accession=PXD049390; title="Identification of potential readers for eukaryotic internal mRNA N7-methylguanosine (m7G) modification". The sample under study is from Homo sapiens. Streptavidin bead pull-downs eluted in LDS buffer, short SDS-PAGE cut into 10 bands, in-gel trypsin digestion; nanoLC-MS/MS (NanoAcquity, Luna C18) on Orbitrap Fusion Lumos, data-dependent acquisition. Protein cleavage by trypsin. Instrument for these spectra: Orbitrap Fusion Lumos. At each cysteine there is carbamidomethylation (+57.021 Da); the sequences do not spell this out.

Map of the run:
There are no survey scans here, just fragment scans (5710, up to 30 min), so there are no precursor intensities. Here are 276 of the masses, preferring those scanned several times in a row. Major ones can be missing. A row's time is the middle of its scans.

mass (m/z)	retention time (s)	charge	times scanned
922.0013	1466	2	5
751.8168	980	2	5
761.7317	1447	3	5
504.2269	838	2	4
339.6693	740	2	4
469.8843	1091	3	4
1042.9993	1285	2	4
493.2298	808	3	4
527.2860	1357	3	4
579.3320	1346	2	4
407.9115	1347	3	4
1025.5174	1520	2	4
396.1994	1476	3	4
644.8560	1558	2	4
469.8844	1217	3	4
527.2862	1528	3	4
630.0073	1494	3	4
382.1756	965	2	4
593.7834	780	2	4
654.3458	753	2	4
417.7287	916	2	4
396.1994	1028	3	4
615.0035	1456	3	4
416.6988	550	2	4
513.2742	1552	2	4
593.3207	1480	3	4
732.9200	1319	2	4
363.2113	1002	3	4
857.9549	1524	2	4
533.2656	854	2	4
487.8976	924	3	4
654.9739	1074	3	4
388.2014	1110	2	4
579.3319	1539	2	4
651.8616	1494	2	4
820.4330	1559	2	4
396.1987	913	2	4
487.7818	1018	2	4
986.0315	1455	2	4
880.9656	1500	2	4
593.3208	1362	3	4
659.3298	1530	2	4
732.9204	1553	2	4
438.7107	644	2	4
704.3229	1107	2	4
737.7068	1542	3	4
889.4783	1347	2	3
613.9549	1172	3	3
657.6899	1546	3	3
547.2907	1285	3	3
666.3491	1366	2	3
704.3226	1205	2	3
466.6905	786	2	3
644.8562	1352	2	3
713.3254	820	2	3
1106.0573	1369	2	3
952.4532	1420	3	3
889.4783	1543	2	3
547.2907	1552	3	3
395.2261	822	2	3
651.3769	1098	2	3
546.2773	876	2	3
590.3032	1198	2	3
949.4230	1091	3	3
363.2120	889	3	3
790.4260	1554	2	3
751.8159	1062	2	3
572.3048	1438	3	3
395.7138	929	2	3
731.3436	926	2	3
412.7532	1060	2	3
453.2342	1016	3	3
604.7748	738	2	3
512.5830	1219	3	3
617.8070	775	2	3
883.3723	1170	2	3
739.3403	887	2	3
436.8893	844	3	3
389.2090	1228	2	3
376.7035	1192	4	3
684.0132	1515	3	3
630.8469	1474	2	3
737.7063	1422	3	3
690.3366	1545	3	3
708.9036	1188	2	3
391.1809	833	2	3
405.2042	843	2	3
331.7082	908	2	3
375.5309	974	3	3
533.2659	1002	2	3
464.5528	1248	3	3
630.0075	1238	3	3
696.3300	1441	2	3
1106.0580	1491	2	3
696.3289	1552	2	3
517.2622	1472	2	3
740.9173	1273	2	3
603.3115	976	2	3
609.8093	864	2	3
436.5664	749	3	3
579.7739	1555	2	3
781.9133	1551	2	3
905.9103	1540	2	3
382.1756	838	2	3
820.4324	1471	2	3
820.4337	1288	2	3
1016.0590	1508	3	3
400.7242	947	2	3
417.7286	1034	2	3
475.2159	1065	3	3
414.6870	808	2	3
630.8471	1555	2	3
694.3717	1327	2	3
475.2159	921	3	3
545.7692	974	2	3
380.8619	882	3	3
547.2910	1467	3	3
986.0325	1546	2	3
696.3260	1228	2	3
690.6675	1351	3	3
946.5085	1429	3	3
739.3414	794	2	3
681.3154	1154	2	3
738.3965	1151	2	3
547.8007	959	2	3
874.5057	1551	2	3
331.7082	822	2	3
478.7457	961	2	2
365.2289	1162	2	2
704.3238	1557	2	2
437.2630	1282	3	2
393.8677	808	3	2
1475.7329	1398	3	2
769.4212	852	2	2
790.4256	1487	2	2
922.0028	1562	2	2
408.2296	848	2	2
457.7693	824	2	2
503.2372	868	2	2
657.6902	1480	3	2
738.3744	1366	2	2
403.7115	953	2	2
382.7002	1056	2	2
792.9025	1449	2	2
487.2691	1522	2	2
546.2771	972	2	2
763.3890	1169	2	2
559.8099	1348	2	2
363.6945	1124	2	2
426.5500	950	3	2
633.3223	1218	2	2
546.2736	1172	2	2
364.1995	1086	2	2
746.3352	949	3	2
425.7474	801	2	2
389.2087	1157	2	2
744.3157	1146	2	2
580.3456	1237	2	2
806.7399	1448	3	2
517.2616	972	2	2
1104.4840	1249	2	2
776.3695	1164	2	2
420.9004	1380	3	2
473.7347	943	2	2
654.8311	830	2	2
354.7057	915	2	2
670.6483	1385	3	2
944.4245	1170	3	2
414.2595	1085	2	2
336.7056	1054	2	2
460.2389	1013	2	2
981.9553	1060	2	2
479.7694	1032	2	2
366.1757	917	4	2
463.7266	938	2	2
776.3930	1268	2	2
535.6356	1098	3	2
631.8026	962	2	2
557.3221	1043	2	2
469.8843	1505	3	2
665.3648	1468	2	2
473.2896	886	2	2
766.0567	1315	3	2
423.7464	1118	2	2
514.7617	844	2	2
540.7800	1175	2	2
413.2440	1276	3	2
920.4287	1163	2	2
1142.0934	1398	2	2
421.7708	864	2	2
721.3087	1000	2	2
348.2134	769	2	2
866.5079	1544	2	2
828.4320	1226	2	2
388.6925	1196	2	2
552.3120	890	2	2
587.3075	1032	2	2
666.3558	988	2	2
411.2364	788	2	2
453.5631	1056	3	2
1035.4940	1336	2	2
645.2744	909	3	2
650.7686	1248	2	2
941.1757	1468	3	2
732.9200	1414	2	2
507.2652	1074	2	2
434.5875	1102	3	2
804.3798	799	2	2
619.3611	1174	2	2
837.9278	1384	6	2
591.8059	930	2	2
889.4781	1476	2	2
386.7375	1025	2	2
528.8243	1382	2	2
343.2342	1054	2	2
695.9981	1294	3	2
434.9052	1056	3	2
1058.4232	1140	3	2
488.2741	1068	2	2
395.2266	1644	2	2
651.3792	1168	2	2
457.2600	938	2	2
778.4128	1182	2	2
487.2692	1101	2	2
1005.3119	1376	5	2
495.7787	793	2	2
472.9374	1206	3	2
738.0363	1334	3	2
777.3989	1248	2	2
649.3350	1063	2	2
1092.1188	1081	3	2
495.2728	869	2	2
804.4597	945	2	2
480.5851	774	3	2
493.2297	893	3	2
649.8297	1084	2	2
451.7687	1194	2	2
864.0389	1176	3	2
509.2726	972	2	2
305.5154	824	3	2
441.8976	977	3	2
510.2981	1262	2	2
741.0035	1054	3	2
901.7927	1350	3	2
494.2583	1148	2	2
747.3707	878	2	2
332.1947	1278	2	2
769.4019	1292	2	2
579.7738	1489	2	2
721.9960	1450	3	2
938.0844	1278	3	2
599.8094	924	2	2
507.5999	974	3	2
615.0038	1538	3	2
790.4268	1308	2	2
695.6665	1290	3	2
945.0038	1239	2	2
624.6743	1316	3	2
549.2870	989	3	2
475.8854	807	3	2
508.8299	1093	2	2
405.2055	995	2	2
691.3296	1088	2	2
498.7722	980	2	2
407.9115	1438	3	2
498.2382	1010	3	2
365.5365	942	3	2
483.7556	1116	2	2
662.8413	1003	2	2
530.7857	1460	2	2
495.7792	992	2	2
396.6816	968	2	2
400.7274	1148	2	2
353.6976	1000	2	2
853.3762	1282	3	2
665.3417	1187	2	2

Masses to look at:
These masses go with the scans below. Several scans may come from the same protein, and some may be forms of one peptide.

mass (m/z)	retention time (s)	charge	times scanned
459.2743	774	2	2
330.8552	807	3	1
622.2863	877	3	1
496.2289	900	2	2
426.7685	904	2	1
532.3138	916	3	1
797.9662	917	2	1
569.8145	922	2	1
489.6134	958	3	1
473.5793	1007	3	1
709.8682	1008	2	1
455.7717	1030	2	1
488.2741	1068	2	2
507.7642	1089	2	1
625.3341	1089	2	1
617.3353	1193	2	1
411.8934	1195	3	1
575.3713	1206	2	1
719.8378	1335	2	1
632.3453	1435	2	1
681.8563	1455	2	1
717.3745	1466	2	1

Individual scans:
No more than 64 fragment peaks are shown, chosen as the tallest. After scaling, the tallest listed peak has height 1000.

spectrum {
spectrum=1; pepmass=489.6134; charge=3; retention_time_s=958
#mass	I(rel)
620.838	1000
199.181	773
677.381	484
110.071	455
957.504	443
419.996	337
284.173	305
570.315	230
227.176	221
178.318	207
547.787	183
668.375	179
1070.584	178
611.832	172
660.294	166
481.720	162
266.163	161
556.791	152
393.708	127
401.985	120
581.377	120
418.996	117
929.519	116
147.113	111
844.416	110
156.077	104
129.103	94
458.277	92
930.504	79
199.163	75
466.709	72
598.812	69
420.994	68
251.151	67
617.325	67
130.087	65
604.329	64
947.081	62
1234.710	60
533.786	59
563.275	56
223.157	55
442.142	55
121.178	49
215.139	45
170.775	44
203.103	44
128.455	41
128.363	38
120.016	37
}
Best hit: ILTTEGRN(+0.98)ALIHK - 0.95
From: ATP-dependent RNA helicase A (DHX9, Q08211)
Peak assignments: 147.113 y(1), 284.173 y(2), 581.377 y(5), 570.315 y(10)^2, 620.838 y(11)^2, 677.381 y(12)^2, 227.176 b(2), 957.504 b(9), 1070.584 b(10), 129.103 y(1)-H2O, 130.087 y(1)-NH3, 266.163 y(2)-H2O, 611.832 y(11)-H2O^2, 668.375 y(12)-H2O^2, 199.181 a(2), 203.103 TT internal, 215.139 LT internal, 223.157 IH-CO internal, 251.151 IH internal, 110.071 Imm-H

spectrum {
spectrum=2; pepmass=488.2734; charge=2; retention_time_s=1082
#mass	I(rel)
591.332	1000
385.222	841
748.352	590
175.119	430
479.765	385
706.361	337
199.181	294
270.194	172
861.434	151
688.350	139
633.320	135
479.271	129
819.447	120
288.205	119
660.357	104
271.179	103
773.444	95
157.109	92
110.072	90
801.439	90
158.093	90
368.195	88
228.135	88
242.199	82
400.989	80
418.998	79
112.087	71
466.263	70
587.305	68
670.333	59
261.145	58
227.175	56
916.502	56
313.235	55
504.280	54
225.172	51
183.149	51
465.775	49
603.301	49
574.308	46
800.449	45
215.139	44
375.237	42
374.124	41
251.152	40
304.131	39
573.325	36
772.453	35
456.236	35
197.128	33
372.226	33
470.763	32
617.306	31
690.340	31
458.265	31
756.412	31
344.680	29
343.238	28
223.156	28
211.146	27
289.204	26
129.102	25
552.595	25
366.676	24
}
Best hit: RLN(+0.98)MATLR - 0.99
From: ATP-dependent RNA helicase A (DHX9, Q08211)
Peak assignments: 175.119 y(1), 288.205 y(2), 591.332 y(5), 706.361 y(6), 819.447 y(7), 270.194 b(2), 385.222 b(3), 587.305 b(5), 688.350 b(6), 344.680 b(6)^2, 801.439 b(7), 157.109 y(1)-H2O, 158.093 y(1)-NH3, 271.179 y(2)-NH3, 372.226 y(3)-NH3, 573.325 y(5)-H2O, 574.308 y(5)-NH3, 368.195 b(3)-NH3, 670.333 b(6)-H2O, 242.199 a(2), 660.357 a(6), 773.444 a(7), 479.271 precursor-H2O^2, 479.765 precursor-NH3^2, 197.128 TL-H2O internal, 215.139 TL internal, 112.087 Imm-R-NH3

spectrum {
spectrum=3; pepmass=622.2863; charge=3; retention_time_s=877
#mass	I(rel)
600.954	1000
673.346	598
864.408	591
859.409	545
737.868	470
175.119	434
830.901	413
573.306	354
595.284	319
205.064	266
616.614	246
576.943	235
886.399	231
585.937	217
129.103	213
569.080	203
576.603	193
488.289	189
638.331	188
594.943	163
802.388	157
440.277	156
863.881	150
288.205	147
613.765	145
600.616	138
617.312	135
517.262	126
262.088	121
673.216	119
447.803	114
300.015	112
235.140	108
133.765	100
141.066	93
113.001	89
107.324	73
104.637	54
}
Best hit: M(+15.99)GGEEAEIRFCEHKR - 0.99
From: ATP-dependent RNA helicase A (DHX9, Q08211)
Peak assignments: 175.119 y(1), 440.277 y(3), 573.306 y(8)^2, 673.346 y(10)^2, 737.868 y(11)^2, 802.388 y(12)^2, 830.901 y(13)^2, 859.409 y(14)^2, 205.064 b(2), 262.088 b(3), 141.066 b(2)-CH4SO, 600.954 precursor-CH4SO^3, 616.614 precursor-NH3^3

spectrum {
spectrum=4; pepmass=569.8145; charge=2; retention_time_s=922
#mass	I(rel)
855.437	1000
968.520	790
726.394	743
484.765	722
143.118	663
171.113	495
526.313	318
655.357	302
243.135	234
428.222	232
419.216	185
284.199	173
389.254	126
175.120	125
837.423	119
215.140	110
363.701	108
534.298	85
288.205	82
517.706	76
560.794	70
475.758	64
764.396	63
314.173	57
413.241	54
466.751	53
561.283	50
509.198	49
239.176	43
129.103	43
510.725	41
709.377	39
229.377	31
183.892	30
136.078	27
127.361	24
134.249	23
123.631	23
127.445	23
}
Best hit: AVIEAEHTLR - 0.99
From: ATP-dependent RNA helicase A (DHX9, Q08211)
Peak assignments: 175.120 y(1), 288.205 y(2), 389.254 y(3), 526.313 y(4), 655.357 y(5), 726.394 y(6), 363.701 y(6)^2, 855.437 y(7), 428.222 y(7)^2, 968.520 y(8), 484.765 y(8)^2, 534.298 y(9)^2, 171.113 b(2), 284.199 b(3), 413.241 b(4), 837.423 y(7)-H2O, 419.216 y(7)-H2O^2, 475.758 y(8)-H2O^2, 143.118 a(2), 215.140 TL internal, 243.135 IE internal, 314.173 IEA internal

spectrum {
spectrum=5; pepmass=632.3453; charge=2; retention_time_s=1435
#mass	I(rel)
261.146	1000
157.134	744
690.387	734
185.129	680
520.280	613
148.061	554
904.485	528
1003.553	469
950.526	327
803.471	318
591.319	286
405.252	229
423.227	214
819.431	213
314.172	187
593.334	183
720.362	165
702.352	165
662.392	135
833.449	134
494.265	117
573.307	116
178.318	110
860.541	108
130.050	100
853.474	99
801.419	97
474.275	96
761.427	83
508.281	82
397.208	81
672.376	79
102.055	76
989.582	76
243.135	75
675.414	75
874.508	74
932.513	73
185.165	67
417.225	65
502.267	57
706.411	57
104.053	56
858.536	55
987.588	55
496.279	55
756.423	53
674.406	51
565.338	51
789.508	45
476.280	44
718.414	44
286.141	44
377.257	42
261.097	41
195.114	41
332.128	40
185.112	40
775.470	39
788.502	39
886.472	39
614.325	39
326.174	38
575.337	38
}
Best hit: AIEPPPLDAVIE - 0.99
From: ATP-dependent RNA helicase A (DHX9, Q08211)
Peak assignments: 148.061 y(1), 261.146 y(2), 756.423 y(7), 853.474 y(8), 950.526 y(9), 185.129 b(2), 314.172 b(3), 508.281 b(5), 718.414 b(7), 833.449 b(8), 904.485 b(9), 1003.553 b(10), 130.050 y(1)-H2O, 243.135 y(2)-H2O, 932.513 y(9)-H2O, 886.472 b(9)-H2O, 157.134 a(2), 195.114 PP internal, 286.141 DAV internal, 326.174 PLD internal, 397.208 PLDA internal, 405.252 PPPL internal, 423.227 PPLD internal, 494.265 PPLDA internal, 496.279 PLDAV internal, 520.280 PPPLD internal, 591.319 PPPLDA internal, 593.334 PPLDAV internal, 102.055 Imm-E

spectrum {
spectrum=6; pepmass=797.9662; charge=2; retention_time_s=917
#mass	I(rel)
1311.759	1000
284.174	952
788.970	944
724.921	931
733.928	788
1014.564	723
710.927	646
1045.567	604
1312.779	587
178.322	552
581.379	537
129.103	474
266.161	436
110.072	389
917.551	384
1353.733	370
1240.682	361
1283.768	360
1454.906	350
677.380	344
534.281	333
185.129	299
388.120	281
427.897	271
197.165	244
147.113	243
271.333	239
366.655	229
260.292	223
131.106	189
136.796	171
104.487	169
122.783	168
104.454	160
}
Against scan 1, the neutral mass is about 128.10 Da heavier. Recurring here: scan 1's y(1), y(2), y(5) and y(12)^2.
Best hit: KILTTEGRN(+0.98)ALIHK - 0.85
From: ATP-dependent RNA helicase A (DHX9, Q08211)
Peak assignments: 147.113 y(1), 284.174 y(2), 581.379 y(5), 1240.682 y(11), 1353.733 y(12), 677.380 y(12)^2, 733.928 y(13)^2, 1014.564 b(9), 1311.759 b(12), 724.921 b(13)^2, 129.103 y(1)-H2O, 266.161 y(2)-H2O, 1283.768 a(12), 788.970 precursor-H2O^2, 185.129 AL internal, 110.072 Imm-H

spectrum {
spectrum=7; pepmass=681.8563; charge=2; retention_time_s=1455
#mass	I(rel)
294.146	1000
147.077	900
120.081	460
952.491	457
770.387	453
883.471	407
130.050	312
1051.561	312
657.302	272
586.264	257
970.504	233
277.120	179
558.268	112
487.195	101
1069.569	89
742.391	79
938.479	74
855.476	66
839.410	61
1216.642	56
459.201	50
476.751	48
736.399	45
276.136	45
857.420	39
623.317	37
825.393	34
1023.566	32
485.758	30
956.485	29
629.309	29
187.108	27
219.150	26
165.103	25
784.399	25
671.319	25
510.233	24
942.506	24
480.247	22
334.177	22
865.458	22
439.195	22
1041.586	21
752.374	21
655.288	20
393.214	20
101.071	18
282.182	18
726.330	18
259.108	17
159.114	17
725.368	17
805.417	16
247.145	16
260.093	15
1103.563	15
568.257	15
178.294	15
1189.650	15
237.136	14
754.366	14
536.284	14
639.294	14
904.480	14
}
Best hit: FSDHVALLSVFQ - 0.99
From: ATP-dependent RNA helicase A (DHX9, Q08211)
Peak assignments: 147.077 y(1), 294.146 y(2), 393.214 y(3), 480.247 y(4), 487.195 b(4), 586.264 b(5), 657.302 b(6), 770.387 b(7), 883.471 b(8), 970.504 b(9), 485.758 b(9)^2, 1069.569 b(10), 1216.642 b(11), 130.050 y(1)-NH3, 276.136 y(2)-H2O, 277.120 y(2)-NH3, 568.257 b(5)-H2O, 639.294 b(6)-H2O, 752.374 b(7)-H2O, 865.458 b(8)-H2O, 952.491 b(9)-H2O, 476.751 b(9)-H2O^2, 1051.561 b(10)-H2O, 459.201 a(4), 558.268 a(5), 629.309 a(6), 742.391 a(7), 855.476 a(8), 942.506 a(9), 159.114 SV-CO internal, 187.108 SV internal, 219.150 VF-CO internal, 237.136 HV internal, 247.145 VF internal, 334.177 SVF internal, 439.195 SDHV internal, 101.071 Imm-Q, 120.081 Imm-F

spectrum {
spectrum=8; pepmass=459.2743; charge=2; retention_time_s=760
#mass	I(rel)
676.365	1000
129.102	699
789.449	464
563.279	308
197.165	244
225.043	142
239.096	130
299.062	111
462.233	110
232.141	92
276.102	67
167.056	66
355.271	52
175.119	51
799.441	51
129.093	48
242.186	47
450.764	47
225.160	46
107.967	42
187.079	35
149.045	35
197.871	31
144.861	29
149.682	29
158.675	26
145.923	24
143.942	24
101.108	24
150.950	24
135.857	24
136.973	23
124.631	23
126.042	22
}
Best hit: KILTTEGR - 0.99
From: ATP-dependent RNA helicase A (DHX9, Q08211)
Peak assignments: 175.119 y(1), 232.141 y(2), 462.233 y(4), 563.279 y(5), 676.365 y(6), 789.449 y(7), 242.186 b(2), 355.271 b(3), 225.160 b(2)-NH3, 101.108 a(1), 450.764 precursor-NH3^2

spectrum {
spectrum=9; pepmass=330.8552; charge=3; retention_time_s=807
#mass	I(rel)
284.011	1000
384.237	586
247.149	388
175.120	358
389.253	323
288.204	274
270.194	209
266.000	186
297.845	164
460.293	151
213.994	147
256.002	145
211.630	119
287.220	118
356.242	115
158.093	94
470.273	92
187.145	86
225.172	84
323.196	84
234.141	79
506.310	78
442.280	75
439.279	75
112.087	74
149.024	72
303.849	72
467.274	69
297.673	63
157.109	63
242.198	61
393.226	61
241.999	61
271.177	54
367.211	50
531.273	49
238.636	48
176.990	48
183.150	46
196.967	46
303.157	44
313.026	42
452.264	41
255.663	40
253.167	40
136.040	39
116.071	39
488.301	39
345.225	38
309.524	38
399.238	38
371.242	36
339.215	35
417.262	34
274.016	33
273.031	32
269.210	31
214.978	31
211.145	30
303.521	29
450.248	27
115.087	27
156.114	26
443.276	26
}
Compared with scan 2, this peptide measures about 15.01 Da heavier. The peaks in common include scan 2's b(2), y(1) and y(2).
Best hit: RLNM(+15.99)ATLR - 0.99
From: ATP-dependent RNA helicase A (DHX9, Q08211)
Peak assignments: 175.120 y(1), 288.204 y(2), 389.253 y(3), 460.293 y(4), 270.194 b(2), 384.237 b(3), 531.273 b(4), 157.109 y(1)-H2O, 158.093 y(1)-NH3, 271.177 y(2)-NH3, 371.242 y(3)-H2O, 442.280 y(4)-H2O, 253.167 b(2)-NH3, 367.211 b(3)-NH3, 467.274 b(4)-CH4SO, 242.198 a(2), 356.242 a(3), 309.524 precursor-CH4SO^3, 112.087 Imm-R-NH3

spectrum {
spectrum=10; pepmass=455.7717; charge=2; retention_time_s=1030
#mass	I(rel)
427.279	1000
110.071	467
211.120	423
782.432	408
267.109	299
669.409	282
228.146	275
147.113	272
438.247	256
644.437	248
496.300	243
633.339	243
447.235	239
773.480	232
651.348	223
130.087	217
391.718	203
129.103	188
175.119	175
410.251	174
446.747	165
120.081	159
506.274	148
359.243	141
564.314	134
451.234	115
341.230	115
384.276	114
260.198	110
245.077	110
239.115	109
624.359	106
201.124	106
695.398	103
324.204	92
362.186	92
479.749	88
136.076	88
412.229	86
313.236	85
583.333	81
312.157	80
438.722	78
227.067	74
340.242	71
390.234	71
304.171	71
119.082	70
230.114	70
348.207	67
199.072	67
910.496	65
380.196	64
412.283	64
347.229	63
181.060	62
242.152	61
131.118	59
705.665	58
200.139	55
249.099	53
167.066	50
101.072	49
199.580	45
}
Best hit: HEIALSIK - 0.99
From: ATP-dependent RNA helicase A (DHX9, Q08211)
Peak assignments: 147.113 y(1), 260.198 y(2), 347.229 y(3), 644.437 y(6), 773.480 y(7), 267.109 b(2), 380.196 b(3), 451.234 b(4), 564.314 b(5), 651.348 b(6), 129.103 y(1)-H2O, 130.087 y(1)-NH3, 249.099 b(2)-H2O, 362.186 b(3)-H2O, 633.339 b(6)-H2O, 239.115 a(2), 110.071 Imm-H

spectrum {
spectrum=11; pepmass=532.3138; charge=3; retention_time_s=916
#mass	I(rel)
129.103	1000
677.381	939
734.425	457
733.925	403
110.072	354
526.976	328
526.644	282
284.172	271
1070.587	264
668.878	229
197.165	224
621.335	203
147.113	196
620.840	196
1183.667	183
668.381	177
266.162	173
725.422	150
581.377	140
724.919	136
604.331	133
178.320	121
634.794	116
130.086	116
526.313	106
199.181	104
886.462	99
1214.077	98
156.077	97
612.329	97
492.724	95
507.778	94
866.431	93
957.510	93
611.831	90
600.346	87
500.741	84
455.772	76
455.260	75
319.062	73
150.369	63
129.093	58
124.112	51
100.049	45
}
Same neutral mass as scan 6, at another charge and at about the same time. The peaks in common include that scan's b(13)^2, y(1), y(2), y(5), y(12)^2 and y(13)^2.
Best hit: KILTTEGRN(+0.98)ALIHK - 0.98
From: ATP-dependent RNA helicase A (DHX9, Q08211)
Peak assignments: 147.113 y(1), 284.172 y(2), 581.377 y(5), 455.260 y(8)^2, 620.840 y(11)^2, 677.381 y(12)^2, 733.925 y(13)^2, 507.778 b(9)^2, 724.919 b(13)^2, 129.103 y(1)-H2O, 130.086 y(1)-NH3, 266.162 y(2)-H2O, 611.831 y(11)-H2O^2, 612.329 y(11)-NH3^2, 668.381 y(12)-H2O^2, 725.422 b(7)-H2O, 526.313 precursor-H2O^3, 526.644 precursor-NH3^3, 110.072 Imm-H, 526.976 precursor-NH3^3 iso1, 668.878 y(12)-H2O^2 iso1, 734.425 y(13)^2 iso1

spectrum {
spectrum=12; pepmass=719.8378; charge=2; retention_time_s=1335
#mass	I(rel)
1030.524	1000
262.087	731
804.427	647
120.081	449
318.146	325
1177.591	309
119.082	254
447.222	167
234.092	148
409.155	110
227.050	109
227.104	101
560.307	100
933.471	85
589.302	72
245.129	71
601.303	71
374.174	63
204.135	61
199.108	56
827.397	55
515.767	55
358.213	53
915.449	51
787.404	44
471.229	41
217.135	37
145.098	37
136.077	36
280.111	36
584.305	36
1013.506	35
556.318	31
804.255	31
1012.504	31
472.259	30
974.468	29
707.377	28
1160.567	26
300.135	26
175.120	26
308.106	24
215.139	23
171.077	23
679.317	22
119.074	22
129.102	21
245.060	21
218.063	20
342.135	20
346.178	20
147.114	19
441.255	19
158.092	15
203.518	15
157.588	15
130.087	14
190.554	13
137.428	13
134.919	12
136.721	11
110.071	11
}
Best hit: TCFPEPFINEGK - 0.99
From: ATP-dependent RNA helicase A (DHX9, Q08211)
Peak assignments: 147.114 y(1), 204.135 y(2), 447.222 y(4), 560.307 y(5), 707.377 y(6), 804.427 y(7), 933.471 y(8), 1030.524 y(9), 515.767 y(9)^2, 1177.591 y(10), 589.302 y(10)^2, 262.087 b(2), 409.155 b(3), 129.102 y(1)-H2O, 130.087 y(1)-NH3, 787.404 y(7)-NH3, 1013.506 y(9)-NH3, 1160.567 y(10)-NH3, 234.092 a(2), 199.108 PE-CO internal, 217.135 FP-CO internal, 227.104 PE internal, 245.129 FP internal, 280.111 CF-CO internal, 308.106 CF internal, 358.213 PFI internal, 374.174 FPE internal, 471.229 FPEP internal, 472.259 PFIN internal, 601.303 PFINE internal, 120.081 Imm-F

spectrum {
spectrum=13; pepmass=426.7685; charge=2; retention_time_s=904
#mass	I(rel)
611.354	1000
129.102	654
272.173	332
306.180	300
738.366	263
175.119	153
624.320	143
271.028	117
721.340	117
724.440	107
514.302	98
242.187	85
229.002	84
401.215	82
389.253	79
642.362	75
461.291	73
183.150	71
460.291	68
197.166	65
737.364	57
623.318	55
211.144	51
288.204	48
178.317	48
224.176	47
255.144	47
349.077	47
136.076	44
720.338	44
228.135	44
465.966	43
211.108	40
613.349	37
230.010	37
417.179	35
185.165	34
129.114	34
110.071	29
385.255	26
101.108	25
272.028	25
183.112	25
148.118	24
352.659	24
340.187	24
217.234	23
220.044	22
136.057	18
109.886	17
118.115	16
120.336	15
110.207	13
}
Best hit: KLPIEPR - 0.99
From: ATP-dependent RNA helicase A (DHX9, Q08211)
Peak assignments: 175.119 y(1), 272.173 y(2), 401.215 y(3), 514.302 y(4), 611.354 y(5), 306.180 y(5)^2, 724.440 y(6), 242.187 b(2), 255.144 y(2)-NH3, 224.176 b(2)-H2O, 101.108 a(1), 183.150 LP-CO internal, 211.144 LP internal, 340.187 PIE internal, 129.114 Imm-R

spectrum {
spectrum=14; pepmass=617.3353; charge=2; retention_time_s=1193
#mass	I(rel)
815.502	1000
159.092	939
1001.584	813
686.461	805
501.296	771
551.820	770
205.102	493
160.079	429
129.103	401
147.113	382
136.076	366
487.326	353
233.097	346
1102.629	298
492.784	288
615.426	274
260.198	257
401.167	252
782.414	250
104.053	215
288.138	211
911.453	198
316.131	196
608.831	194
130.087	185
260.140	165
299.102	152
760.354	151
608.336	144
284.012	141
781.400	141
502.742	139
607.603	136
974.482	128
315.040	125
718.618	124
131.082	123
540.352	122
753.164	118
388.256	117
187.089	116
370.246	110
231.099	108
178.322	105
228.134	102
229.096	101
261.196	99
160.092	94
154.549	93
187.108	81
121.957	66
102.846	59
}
Best hit: MTWEAKVQLK - 0.99
From: ATP-dependent RNA helicase A (DHX9, Q08211)
Peak assignments: 147.113 y(1), 260.198 y(2), 388.256 y(3), 487.326 y(4), 615.426 y(5), 686.461 y(6), 815.502 y(7), 1001.584 y(8), 501.296 y(8)^2, 1102.629 y(9), 551.820 y(9)^2, 233.097 b(2), 974.482 b(8), 129.103 y(1)-H2O, 130.087 y(1)-NH3, 370.246 y(3)-H2O, 492.784 y(8)-NH3^2, 401.167 b(3)-H2O, 205.102 a(2), 608.336 precursor-H2O^2, 608.831 precursor-NH3^2, 228.134 VQ internal, 260.140 TW-CO internal, 288.138 TW internal, 316.131 WE internal, 104.053 Imm-M, 159.092 Imm-W

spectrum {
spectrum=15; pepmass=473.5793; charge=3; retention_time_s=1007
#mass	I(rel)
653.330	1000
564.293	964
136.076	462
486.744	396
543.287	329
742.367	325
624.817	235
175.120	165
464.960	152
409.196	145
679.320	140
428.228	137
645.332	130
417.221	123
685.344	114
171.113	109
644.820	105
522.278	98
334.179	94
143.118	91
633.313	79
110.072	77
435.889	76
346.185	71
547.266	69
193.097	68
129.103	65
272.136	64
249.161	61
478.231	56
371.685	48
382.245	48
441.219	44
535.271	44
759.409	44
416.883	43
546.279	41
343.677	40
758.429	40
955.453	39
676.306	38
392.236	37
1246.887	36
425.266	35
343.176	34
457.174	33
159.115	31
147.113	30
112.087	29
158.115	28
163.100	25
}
Best hit: LGYIHRN(+0.98)FAGNR - 0.99
From: ATP-dependent RNA helicase A (DHX9, Q08211)
Peak assignments: 175.120 y(1), 346.185 y(3), 417.221 y(4), 564.293 y(5), 679.320 y(6), 486.744 y(8)^2, 543.287 y(9)^2, 624.817 y(10)^2, 416.883 y(10)^3, 653.330 y(11)^2, 435.889 y(11)^3, 171.113 b(2), 334.179 b(3), 428.228 b(7)^2, 272.136 y(2)-NH3, 547.266 y(5)-NH3, 955.453 y(8)-NH3, 478.231 y(8)-NH3^2, 644.820 y(11)-NH3^2, 143.118 a(2), 409.196 HRN(+0.98) internal, 522.278 IHRN(+0.98) internal, 110.072 Imm-H, 112.087 Imm-R-NH3, 136.076 Imm-Y

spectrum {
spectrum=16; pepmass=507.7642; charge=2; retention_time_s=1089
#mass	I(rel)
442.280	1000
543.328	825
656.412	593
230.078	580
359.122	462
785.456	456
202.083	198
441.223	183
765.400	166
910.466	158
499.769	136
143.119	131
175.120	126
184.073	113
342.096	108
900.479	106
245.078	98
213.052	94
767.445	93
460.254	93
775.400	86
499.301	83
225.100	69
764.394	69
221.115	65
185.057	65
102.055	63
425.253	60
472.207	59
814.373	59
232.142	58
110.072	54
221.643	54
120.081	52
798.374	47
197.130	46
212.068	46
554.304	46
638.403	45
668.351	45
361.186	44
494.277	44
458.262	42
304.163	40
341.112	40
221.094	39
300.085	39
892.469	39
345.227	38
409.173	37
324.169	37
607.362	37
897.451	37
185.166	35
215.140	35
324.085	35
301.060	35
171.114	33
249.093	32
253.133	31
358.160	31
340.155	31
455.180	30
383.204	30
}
Best hit: NDELTPLGR - 0.99
From: ATP-dependent RNA helicase A (DHX9, Q08211)
Peak assignments: 175.120 y(1), 232.142 y(2), 345.227 y(3), 442.280 y(4), 221.643 y(4)^2, 543.328 y(5), 656.412 y(6), 785.456 y(7), 900.479 y(8), 230.078 b(2), 359.122 b(3), 472.207 b(4), 425.253 y(4)-NH3, 638.403 y(6)-H2O, 767.445 y(7)-H2O, 212.068 b(2)-H2O, 213.052 b(2)-NH3, 341.112 b(3)-H2O, 342.096 b(3)-NH3, 455.180 b(4)-NH3, 202.083 a(2), 143.119 LG-CO internal, 171.114 LG internal, 197.130 LT-H2O internal, 215.140 LT internal, 245.078 DE internal, 340.155 DEL-H2O internal, 358.160 DEL internal, 102.055 Imm-E

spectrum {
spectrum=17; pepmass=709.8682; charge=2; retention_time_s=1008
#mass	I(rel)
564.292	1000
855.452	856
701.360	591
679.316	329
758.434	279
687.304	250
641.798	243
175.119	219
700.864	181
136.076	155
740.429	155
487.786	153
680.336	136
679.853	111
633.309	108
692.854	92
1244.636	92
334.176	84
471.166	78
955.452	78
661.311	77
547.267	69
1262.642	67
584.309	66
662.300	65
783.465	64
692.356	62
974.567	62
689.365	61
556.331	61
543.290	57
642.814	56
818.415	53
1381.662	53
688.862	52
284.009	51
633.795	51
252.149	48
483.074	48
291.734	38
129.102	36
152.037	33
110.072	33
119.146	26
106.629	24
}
Same neutral mass as scan 15, at another charge and at about the same time. Shared peaks include scan 15's b(3), y(1), y(5), y(6) and y(9)^2.
Best hit: LGYIHRN(+0.98)FAGNR - 0.70
From: ATP-dependent RNA helicase A (DHX9, Q08211), if the peptide is right
Peak assignments: 175.119 y(1), 564.292 y(5), 679.316 y(6), 543.290 y(9)^2, 334.176 b(3), 584.309 b(5), 740.429 b(6), 855.452 b(7), 1244.636 b(11), 547.267 y(5)-NH3, 662.300 y(6)-NH3, 955.452 y(8)-NH3, 556.331 a(5), 700.864 precursor-H2O^2, 701.360 precursor-NH3^2, 110.072 Imm-H, 136.076 Imm-Y

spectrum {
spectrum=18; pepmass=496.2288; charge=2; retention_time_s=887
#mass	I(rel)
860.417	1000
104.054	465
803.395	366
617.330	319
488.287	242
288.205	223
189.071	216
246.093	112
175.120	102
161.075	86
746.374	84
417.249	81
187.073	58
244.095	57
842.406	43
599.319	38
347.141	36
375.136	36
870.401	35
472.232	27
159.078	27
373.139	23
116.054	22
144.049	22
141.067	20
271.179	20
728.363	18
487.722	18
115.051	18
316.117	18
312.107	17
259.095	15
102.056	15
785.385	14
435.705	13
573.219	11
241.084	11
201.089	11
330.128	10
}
Best hit: MGGEEAEIR - 0.99
From: ATP-dependent RNA helicase A (DHX9, Q08211)
Peak assignments: 175.120 y(1), 288.205 y(2), 417.249 y(3), 488.287 y(4), 617.330 y(5), 746.374 y(6), 803.395 y(7), 860.417 y(8), 189.071 b(2), 246.093 b(3), 375.136 b(4), 271.179 y(2)-NH3, 599.319 y(5)-H2O, 728.363 y(6)-H2O, 785.385 y(7)-H2O, 842.406 y(8)-H2O, 161.075 a(2), 347.141 a(4), 487.722 precursor-NH3^2, 115.051 GG internal, 159.078 GE-CO internal, 187.073 GE internal, 201.089 EA internal, 241.084 EE-H2O internal, 244.095 GGE internal, 259.095 EE internal, 316.117 GEE internal, 373.139 GGEE internal, 102.056 Imm-E, 104.054 Imm-M

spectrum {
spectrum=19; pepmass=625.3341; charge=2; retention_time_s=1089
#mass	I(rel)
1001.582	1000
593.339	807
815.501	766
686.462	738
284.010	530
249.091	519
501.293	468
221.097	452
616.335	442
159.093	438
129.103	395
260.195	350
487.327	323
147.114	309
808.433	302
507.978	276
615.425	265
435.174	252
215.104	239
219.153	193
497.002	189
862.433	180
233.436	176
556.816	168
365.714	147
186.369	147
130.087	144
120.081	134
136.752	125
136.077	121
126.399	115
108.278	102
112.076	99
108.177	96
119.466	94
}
Relative to scan 14, this peptide measures about 16.00 Da heavier. Shared peaks include scan 14's y(1), y(2), y(4), y(5), y(6), y(7), y(8) and y(8)^2. Moved by the same mass: scan 14's b(2) to 249.091.
Best hit: M(+15.99)TWEAKVQLK - 0.99
From: ATP-dependent RNA helicase A (DHX9, Q08211)
Peak assignments: 147.114 y(1), 260.195 y(2), 487.327 y(4), 615.425 y(5), 686.462 y(6), 815.501 y(7), 1001.582 y(8), 501.293 y(8)^2, 249.091 b(2), 435.174 b(3), 862.433 b(7), 129.103 y(1)-H2O, 130.087 y(1)-NH3, 221.097 a(2), 593.339 precursor-CH4SO^2, 616.335 precursor-H2O^2, 159.093 Imm-W

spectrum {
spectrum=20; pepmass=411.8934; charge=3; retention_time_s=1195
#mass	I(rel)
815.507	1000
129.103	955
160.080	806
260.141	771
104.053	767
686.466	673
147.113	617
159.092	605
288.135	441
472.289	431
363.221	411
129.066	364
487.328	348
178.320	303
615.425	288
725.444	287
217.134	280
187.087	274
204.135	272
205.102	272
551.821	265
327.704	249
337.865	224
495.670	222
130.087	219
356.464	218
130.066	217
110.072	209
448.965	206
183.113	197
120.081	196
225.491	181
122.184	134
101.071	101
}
The same neutral mass as scan 14, in a different charge state and at about the same time. Shared peaks include scan 14's y(1), y(4), y(5), y(6), y(7) and y(9)^2.
Best hit: MTWEAKVQLK - 0.99
From: ATP-dependent RNA helicase A (DHX9, Q08211)
Peak assignments: 147.113 y(1), 487.328 y(4), 615.425 y(5), 686.466 y(6), 815.507 y(7), 551.821 y(9)^2, 129.103 y(1)-H2O, 130.087 y(1)-NH3, 205.102 a(2), 101.071 Imm-Q, 104.053 Imm-M, 159.092 Imm-W

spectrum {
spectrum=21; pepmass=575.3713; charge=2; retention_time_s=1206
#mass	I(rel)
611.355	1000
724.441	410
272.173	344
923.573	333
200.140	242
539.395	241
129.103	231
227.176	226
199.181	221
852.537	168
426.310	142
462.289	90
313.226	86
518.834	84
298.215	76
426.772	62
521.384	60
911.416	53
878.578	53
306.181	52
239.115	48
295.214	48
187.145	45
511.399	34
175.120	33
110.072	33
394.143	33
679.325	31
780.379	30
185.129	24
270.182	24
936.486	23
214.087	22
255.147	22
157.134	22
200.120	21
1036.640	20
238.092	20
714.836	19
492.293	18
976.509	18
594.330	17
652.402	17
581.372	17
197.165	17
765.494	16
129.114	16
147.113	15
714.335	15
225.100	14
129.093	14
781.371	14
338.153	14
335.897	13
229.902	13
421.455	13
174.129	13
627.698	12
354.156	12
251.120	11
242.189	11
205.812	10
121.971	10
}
Compared with scan 13, the neutral mass is about 297.21 Da heavier. The peaks in common include scan 13's y(1), y(2), y(5), y(5)^2 and y(6). Shifted by that mass: scan 13's b(2) to 539.395 (b(5) here).
Best hit: ILAKLPIEPR - 0.99
From: ATP-dependent RNA helicase A (DHX9, Q08211)
Peak assignments: 175.120 y(1), 272.173 y(2), 611.355 y(5), 306.181 y(5)^2, 724.441 y(6), 852.537 y(7), 426.772 y(7)^2, 923.573 y(8), 462.289 y(8)^2, 518.834 y(9)^2, 227.176 b(2), 298.215 b(3), 426.310 b(4), 539.395 b(5), 878.578 b(8), 255.147 y(2)-NH3, 594.330 y(5)-NH3, 521.384 b(5)-H2O, 199.181 a(2), 511.399 a(5), 157.134 LA-CO internal, 185.129 LA internal, 200.140 AK internal, 242.189 KL internal, 313.226 LAK internal, 129.114 Imm-R

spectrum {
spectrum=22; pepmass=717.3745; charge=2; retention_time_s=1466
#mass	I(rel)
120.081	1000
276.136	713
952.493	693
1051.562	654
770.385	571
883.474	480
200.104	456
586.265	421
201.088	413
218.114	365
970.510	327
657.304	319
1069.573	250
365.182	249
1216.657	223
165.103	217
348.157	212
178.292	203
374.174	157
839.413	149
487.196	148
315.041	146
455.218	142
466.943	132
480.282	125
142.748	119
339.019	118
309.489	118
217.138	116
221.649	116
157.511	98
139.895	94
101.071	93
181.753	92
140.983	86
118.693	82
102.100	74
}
Against scan 7, this peptide measures about 71.04 Da heavier. The peaks in common include that scan's b(4), b(5), b(6), b(7), b(8), b(9), b(10) and b(11). Shifted by that mass: scan 7's y(1) to 218.114 (y(2) here), y(2) to 365.182 (y(3) here).
Best hit: FSDHVALLSVFQA - 0.99
From: ATP-dependent RNA helicase A (DHX9, Q08211)
Peak assignments: 218.114 y(2), 365.182 y(3), 487.196 b(4), 586.265 b(5), 657.304 b(6), 770.385 b(7), 883.474 b(8), 970.510 b(9), 1069.573 b(10), 1216.657 b(11), 200.104 y(2)-H2O, 201.088 y(2)-NH3, 348.157 y(3)-NH3, 952.493 b(9)-H2O, 1051.562 b(10)-H2O, 276.136 FQ internal, 101.071 Imm-Q, 120.081 Imm-F

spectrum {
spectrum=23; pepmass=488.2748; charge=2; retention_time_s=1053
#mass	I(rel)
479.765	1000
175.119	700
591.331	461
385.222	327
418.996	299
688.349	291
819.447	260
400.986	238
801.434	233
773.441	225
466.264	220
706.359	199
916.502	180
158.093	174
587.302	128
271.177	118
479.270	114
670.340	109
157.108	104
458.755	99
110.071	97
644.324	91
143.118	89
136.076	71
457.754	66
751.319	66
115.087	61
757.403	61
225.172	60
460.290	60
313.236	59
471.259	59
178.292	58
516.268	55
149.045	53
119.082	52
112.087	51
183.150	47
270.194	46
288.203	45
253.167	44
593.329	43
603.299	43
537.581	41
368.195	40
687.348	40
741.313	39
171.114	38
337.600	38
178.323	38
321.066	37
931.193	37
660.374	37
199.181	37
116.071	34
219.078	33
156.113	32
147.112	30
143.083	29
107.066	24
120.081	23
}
Same precursor as scan 2 and at about the same time. Recurring here: that scan's b(5), b(6), b(7), y(1), y(2), y(5), y(6) and y(7).
Best hit: RLN(+0.98)MATLR - 0.99
From: ATP-dependent RNA helicase A (DHX9, Q08211)
Peak assignments: 175.119 y(1), 288.203 y(2), 460.290 y(4), 591.331 y(5), 706.359 y(6), 819.447 y(7), 270.194 b(2), 385.222 b(3), 516.268 b(4), 587.302 b(5), 688.349 b(6), 801.434 b(7), 157.108 y(1)-H2O, 158.093 y(1)-NH3, 271.177 y(2)-NH3, 253.167 b(2)-NH3, 368.195 b(3)-NH3, 670.340 b(6)-H2O, 773.441 a(7), 479.270 precursor-H2O^2, 479.765 precursor-NH3^2, 112.087 Imm-R-NH3

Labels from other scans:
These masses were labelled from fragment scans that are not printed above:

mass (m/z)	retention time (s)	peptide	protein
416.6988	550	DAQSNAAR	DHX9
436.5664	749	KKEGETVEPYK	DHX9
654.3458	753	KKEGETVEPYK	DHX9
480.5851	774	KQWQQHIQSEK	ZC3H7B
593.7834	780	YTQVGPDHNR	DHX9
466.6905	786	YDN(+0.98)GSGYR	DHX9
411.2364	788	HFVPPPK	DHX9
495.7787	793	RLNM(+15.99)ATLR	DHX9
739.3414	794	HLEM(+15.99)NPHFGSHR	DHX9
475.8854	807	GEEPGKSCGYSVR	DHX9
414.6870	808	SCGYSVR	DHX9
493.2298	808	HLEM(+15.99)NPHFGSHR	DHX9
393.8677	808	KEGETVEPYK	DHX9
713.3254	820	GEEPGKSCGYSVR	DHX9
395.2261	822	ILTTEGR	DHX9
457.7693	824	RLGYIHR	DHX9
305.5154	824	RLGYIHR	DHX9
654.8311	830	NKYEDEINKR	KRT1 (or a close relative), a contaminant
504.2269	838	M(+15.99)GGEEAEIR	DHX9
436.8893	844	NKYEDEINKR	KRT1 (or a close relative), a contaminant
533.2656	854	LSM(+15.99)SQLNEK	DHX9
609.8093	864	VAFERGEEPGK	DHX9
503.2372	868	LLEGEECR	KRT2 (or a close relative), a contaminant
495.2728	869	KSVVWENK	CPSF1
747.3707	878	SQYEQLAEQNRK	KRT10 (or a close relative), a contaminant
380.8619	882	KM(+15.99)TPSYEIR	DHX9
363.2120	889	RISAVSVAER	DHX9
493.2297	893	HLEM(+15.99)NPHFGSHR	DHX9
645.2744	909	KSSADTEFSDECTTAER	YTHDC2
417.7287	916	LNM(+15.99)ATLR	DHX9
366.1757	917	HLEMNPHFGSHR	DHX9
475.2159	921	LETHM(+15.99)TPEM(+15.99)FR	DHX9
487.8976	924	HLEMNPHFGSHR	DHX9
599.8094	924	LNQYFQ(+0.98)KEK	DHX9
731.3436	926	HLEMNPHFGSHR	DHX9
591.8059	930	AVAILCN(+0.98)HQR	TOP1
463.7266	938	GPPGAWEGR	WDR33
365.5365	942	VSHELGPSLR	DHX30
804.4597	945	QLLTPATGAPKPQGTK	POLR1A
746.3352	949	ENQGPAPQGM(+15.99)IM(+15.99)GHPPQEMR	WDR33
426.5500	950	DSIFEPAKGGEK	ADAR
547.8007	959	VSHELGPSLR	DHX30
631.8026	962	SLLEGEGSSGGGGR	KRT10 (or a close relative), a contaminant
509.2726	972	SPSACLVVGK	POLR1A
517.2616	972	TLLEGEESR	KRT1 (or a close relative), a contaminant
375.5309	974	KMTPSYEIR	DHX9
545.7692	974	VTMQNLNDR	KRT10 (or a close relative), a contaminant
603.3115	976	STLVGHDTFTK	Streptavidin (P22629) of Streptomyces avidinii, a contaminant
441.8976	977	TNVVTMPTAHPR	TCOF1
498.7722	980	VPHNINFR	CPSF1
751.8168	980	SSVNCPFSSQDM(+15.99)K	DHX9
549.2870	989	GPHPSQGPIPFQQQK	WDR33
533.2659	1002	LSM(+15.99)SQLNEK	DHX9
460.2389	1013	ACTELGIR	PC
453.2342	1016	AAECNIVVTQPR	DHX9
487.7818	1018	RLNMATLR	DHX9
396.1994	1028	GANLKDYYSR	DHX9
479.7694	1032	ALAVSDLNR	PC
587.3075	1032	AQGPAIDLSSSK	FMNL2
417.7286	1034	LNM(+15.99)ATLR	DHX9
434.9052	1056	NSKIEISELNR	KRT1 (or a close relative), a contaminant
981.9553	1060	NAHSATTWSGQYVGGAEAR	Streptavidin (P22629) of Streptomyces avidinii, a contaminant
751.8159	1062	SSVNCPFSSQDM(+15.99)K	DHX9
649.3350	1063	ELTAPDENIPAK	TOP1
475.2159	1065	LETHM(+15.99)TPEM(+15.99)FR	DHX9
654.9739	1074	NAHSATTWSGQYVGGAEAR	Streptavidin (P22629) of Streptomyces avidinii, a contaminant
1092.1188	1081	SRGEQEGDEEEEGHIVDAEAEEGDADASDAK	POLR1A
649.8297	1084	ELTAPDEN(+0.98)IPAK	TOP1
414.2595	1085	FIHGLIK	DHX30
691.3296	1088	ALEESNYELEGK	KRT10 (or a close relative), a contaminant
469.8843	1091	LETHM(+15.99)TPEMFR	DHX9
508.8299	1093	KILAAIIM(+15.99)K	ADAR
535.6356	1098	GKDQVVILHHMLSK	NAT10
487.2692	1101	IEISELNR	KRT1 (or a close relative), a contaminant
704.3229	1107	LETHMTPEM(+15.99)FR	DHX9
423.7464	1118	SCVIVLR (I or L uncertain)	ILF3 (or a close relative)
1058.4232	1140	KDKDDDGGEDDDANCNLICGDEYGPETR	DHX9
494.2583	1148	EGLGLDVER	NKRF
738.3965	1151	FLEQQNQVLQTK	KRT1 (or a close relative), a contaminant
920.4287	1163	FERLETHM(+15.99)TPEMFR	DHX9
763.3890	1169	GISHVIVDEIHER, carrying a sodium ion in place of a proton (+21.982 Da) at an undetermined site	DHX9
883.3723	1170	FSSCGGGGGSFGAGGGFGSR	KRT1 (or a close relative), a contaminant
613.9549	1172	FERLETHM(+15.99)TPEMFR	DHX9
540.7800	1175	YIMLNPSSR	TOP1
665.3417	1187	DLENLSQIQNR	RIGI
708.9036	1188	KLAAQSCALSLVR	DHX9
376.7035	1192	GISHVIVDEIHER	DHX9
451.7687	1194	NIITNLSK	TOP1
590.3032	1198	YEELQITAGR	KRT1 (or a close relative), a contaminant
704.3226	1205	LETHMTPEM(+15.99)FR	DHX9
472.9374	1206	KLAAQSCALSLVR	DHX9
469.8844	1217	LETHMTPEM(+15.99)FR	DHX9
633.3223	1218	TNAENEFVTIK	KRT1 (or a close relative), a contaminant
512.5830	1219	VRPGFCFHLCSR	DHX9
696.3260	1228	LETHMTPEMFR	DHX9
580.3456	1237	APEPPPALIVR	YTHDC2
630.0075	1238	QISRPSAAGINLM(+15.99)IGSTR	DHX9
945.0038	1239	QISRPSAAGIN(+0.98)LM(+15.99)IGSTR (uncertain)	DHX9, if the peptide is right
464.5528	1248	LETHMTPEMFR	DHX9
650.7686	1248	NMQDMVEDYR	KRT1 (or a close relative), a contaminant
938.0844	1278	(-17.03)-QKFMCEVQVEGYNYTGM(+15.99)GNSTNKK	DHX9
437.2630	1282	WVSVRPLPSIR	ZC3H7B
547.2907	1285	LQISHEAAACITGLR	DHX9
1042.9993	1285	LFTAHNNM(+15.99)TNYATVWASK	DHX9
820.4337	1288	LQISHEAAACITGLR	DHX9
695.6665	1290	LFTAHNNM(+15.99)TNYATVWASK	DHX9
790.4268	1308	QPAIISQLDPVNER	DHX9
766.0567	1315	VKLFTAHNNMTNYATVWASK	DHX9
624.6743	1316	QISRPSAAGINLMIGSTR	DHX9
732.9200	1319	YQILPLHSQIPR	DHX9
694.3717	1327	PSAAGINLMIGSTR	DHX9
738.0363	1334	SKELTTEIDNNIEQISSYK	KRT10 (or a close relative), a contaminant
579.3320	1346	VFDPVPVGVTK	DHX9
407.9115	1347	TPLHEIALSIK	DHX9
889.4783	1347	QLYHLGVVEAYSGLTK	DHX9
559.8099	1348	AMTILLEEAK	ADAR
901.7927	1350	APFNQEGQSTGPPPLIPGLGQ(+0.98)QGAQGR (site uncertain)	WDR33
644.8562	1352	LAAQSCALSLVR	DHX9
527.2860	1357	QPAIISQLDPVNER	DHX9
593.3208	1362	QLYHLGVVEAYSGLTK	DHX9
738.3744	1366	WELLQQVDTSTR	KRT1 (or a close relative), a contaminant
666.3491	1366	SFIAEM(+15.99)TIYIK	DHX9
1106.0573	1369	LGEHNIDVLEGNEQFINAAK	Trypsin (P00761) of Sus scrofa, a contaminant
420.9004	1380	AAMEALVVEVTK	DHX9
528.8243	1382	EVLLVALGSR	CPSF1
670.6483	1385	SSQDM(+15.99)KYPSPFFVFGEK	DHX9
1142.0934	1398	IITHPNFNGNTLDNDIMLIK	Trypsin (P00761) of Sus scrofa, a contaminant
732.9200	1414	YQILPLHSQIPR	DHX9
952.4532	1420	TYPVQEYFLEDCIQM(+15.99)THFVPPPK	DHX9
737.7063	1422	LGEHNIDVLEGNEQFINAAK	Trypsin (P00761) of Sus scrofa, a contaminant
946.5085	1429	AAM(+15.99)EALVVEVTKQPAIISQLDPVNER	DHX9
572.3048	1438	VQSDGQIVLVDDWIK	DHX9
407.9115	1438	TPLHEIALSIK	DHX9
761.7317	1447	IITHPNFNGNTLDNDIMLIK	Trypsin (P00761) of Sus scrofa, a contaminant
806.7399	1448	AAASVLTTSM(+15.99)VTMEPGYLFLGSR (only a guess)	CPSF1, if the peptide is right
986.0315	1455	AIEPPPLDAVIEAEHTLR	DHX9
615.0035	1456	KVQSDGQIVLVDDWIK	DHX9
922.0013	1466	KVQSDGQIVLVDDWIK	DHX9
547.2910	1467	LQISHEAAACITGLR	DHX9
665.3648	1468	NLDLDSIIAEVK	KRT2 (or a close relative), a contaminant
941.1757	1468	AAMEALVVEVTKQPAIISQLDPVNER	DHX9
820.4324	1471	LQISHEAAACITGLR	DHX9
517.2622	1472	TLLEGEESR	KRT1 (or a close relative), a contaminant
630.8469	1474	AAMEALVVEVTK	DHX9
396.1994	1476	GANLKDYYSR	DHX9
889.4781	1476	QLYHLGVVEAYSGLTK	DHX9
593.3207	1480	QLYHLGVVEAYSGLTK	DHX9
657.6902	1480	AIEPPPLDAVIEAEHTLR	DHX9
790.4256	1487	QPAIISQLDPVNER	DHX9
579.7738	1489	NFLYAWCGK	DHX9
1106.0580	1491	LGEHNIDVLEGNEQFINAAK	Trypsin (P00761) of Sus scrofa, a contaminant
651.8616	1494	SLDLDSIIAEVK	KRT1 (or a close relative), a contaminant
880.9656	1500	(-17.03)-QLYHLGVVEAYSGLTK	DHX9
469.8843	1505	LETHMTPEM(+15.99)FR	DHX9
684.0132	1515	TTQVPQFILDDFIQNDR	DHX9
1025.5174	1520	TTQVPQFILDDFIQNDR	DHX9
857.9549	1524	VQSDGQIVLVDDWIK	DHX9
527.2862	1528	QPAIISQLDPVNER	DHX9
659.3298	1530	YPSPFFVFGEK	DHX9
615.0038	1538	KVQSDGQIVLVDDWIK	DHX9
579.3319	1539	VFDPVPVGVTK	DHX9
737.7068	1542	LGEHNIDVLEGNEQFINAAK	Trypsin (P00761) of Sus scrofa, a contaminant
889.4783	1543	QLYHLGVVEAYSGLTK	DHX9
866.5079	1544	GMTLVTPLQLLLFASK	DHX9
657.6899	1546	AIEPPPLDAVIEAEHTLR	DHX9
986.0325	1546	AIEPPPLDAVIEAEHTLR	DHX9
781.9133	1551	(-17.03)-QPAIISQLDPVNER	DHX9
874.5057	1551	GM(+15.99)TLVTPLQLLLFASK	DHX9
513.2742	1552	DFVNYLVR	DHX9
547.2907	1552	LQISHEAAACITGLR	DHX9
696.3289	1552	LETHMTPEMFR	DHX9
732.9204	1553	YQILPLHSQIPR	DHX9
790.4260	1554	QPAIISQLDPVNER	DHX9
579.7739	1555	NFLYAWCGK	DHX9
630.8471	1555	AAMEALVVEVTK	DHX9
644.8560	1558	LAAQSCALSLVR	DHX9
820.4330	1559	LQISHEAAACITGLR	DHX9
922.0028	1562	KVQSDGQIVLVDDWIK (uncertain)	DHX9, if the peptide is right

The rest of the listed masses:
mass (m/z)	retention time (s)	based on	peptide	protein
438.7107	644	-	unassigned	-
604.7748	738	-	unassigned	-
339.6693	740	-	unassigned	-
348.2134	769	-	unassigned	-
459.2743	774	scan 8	KILTTEGR	DHX9
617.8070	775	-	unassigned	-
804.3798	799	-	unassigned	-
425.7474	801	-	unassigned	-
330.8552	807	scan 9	RLNM(+15.99)ATLR	DHX9
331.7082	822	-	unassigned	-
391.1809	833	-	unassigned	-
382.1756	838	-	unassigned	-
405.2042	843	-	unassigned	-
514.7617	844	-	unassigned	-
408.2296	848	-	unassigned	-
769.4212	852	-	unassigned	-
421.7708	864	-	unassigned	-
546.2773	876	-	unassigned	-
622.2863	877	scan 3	M(+15.99)GGEEAEIRFCEHKR	DHX9
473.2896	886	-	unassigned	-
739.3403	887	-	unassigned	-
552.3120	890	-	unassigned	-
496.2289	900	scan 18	MGGEEAEIR	DHX9
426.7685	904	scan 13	KLPIEPR	DHX9
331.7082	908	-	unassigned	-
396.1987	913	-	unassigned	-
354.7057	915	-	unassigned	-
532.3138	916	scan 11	KILTTEGRN(+0.98)ALIHK	DHX9
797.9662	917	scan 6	KILTTEGRN(+0.98)ALIHK	DHX9
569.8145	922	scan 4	AVIEAEHTLR	DHX9
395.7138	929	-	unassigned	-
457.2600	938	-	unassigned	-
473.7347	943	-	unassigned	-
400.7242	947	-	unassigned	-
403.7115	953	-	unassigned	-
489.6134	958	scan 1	ILTTEGRN(+0.98)ALIHK	DHX9
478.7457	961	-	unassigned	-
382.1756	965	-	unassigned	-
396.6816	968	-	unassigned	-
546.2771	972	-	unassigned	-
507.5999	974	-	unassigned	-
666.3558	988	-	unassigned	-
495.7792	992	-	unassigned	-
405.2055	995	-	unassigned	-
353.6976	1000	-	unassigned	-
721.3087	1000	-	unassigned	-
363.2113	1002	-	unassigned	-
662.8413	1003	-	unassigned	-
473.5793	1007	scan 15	LGYIHRN(+0.98)FAGNR	DHX9
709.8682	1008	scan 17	LGYIHRN(+0.98)FAGNR (uncertain)	DHX9, if the peptide is right
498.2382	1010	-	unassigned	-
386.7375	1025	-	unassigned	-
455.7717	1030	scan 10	HEIALSIK	DHX9
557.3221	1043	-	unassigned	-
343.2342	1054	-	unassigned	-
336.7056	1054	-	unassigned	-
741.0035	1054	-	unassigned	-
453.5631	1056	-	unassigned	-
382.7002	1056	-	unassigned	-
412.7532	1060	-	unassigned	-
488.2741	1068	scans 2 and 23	RLN(+0.98)MATLR	DHX9
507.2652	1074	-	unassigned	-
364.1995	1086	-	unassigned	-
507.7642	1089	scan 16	NDELTPLGR	DHX9
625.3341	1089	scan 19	M(+15.99)TWEAKVQLK	DHX9
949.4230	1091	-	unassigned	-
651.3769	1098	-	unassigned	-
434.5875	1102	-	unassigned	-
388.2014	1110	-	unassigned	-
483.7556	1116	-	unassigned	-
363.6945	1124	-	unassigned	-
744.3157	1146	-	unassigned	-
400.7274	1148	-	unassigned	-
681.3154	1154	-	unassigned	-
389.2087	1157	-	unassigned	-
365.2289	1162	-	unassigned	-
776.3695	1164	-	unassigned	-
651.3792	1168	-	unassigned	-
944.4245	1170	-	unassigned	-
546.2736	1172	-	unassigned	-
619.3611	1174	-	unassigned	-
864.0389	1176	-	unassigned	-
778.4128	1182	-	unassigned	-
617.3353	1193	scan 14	MTWEAKVQLK	DHX9
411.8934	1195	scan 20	MTWEAKVQLK	DHX9
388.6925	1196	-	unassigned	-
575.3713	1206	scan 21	ILAKLPIEPR	DHX9
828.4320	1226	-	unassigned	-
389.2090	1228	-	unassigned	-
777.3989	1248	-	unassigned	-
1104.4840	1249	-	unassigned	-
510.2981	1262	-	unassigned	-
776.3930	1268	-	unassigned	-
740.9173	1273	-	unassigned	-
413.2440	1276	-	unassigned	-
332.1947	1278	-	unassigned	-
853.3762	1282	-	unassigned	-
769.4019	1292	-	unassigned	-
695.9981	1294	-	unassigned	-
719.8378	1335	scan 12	TCFPEPFINEGK	DHX9
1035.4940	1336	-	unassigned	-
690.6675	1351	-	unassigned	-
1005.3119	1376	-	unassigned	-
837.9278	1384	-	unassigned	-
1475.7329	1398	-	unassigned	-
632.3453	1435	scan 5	AIEPPPLDAVIE	DHX9
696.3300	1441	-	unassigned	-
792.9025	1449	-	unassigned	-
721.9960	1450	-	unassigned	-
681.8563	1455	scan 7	FSDHVALLSVFQ	DHX9
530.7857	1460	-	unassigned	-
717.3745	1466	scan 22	FSDHVALLSVFQA	DHX9
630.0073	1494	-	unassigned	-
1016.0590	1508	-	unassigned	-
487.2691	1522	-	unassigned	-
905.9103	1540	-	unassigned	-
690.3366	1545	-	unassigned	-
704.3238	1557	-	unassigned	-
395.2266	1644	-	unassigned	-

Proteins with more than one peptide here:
- Scans 1, 2, 3, 4, 5, 6, 7, 8, 9, 10, 11, 12, 13, 14, 15, 16, 18, 19, 20, 21, 22 and 23: 17 peptides of ATP-dependent RNA helicase A (DHX9, Q08211). These scans cover residues 799-806, 820-837, 845-863, 887-898, 900-924, 930-961 and 1011-1024 of its 1270 residues. Scan 17 may belong here too.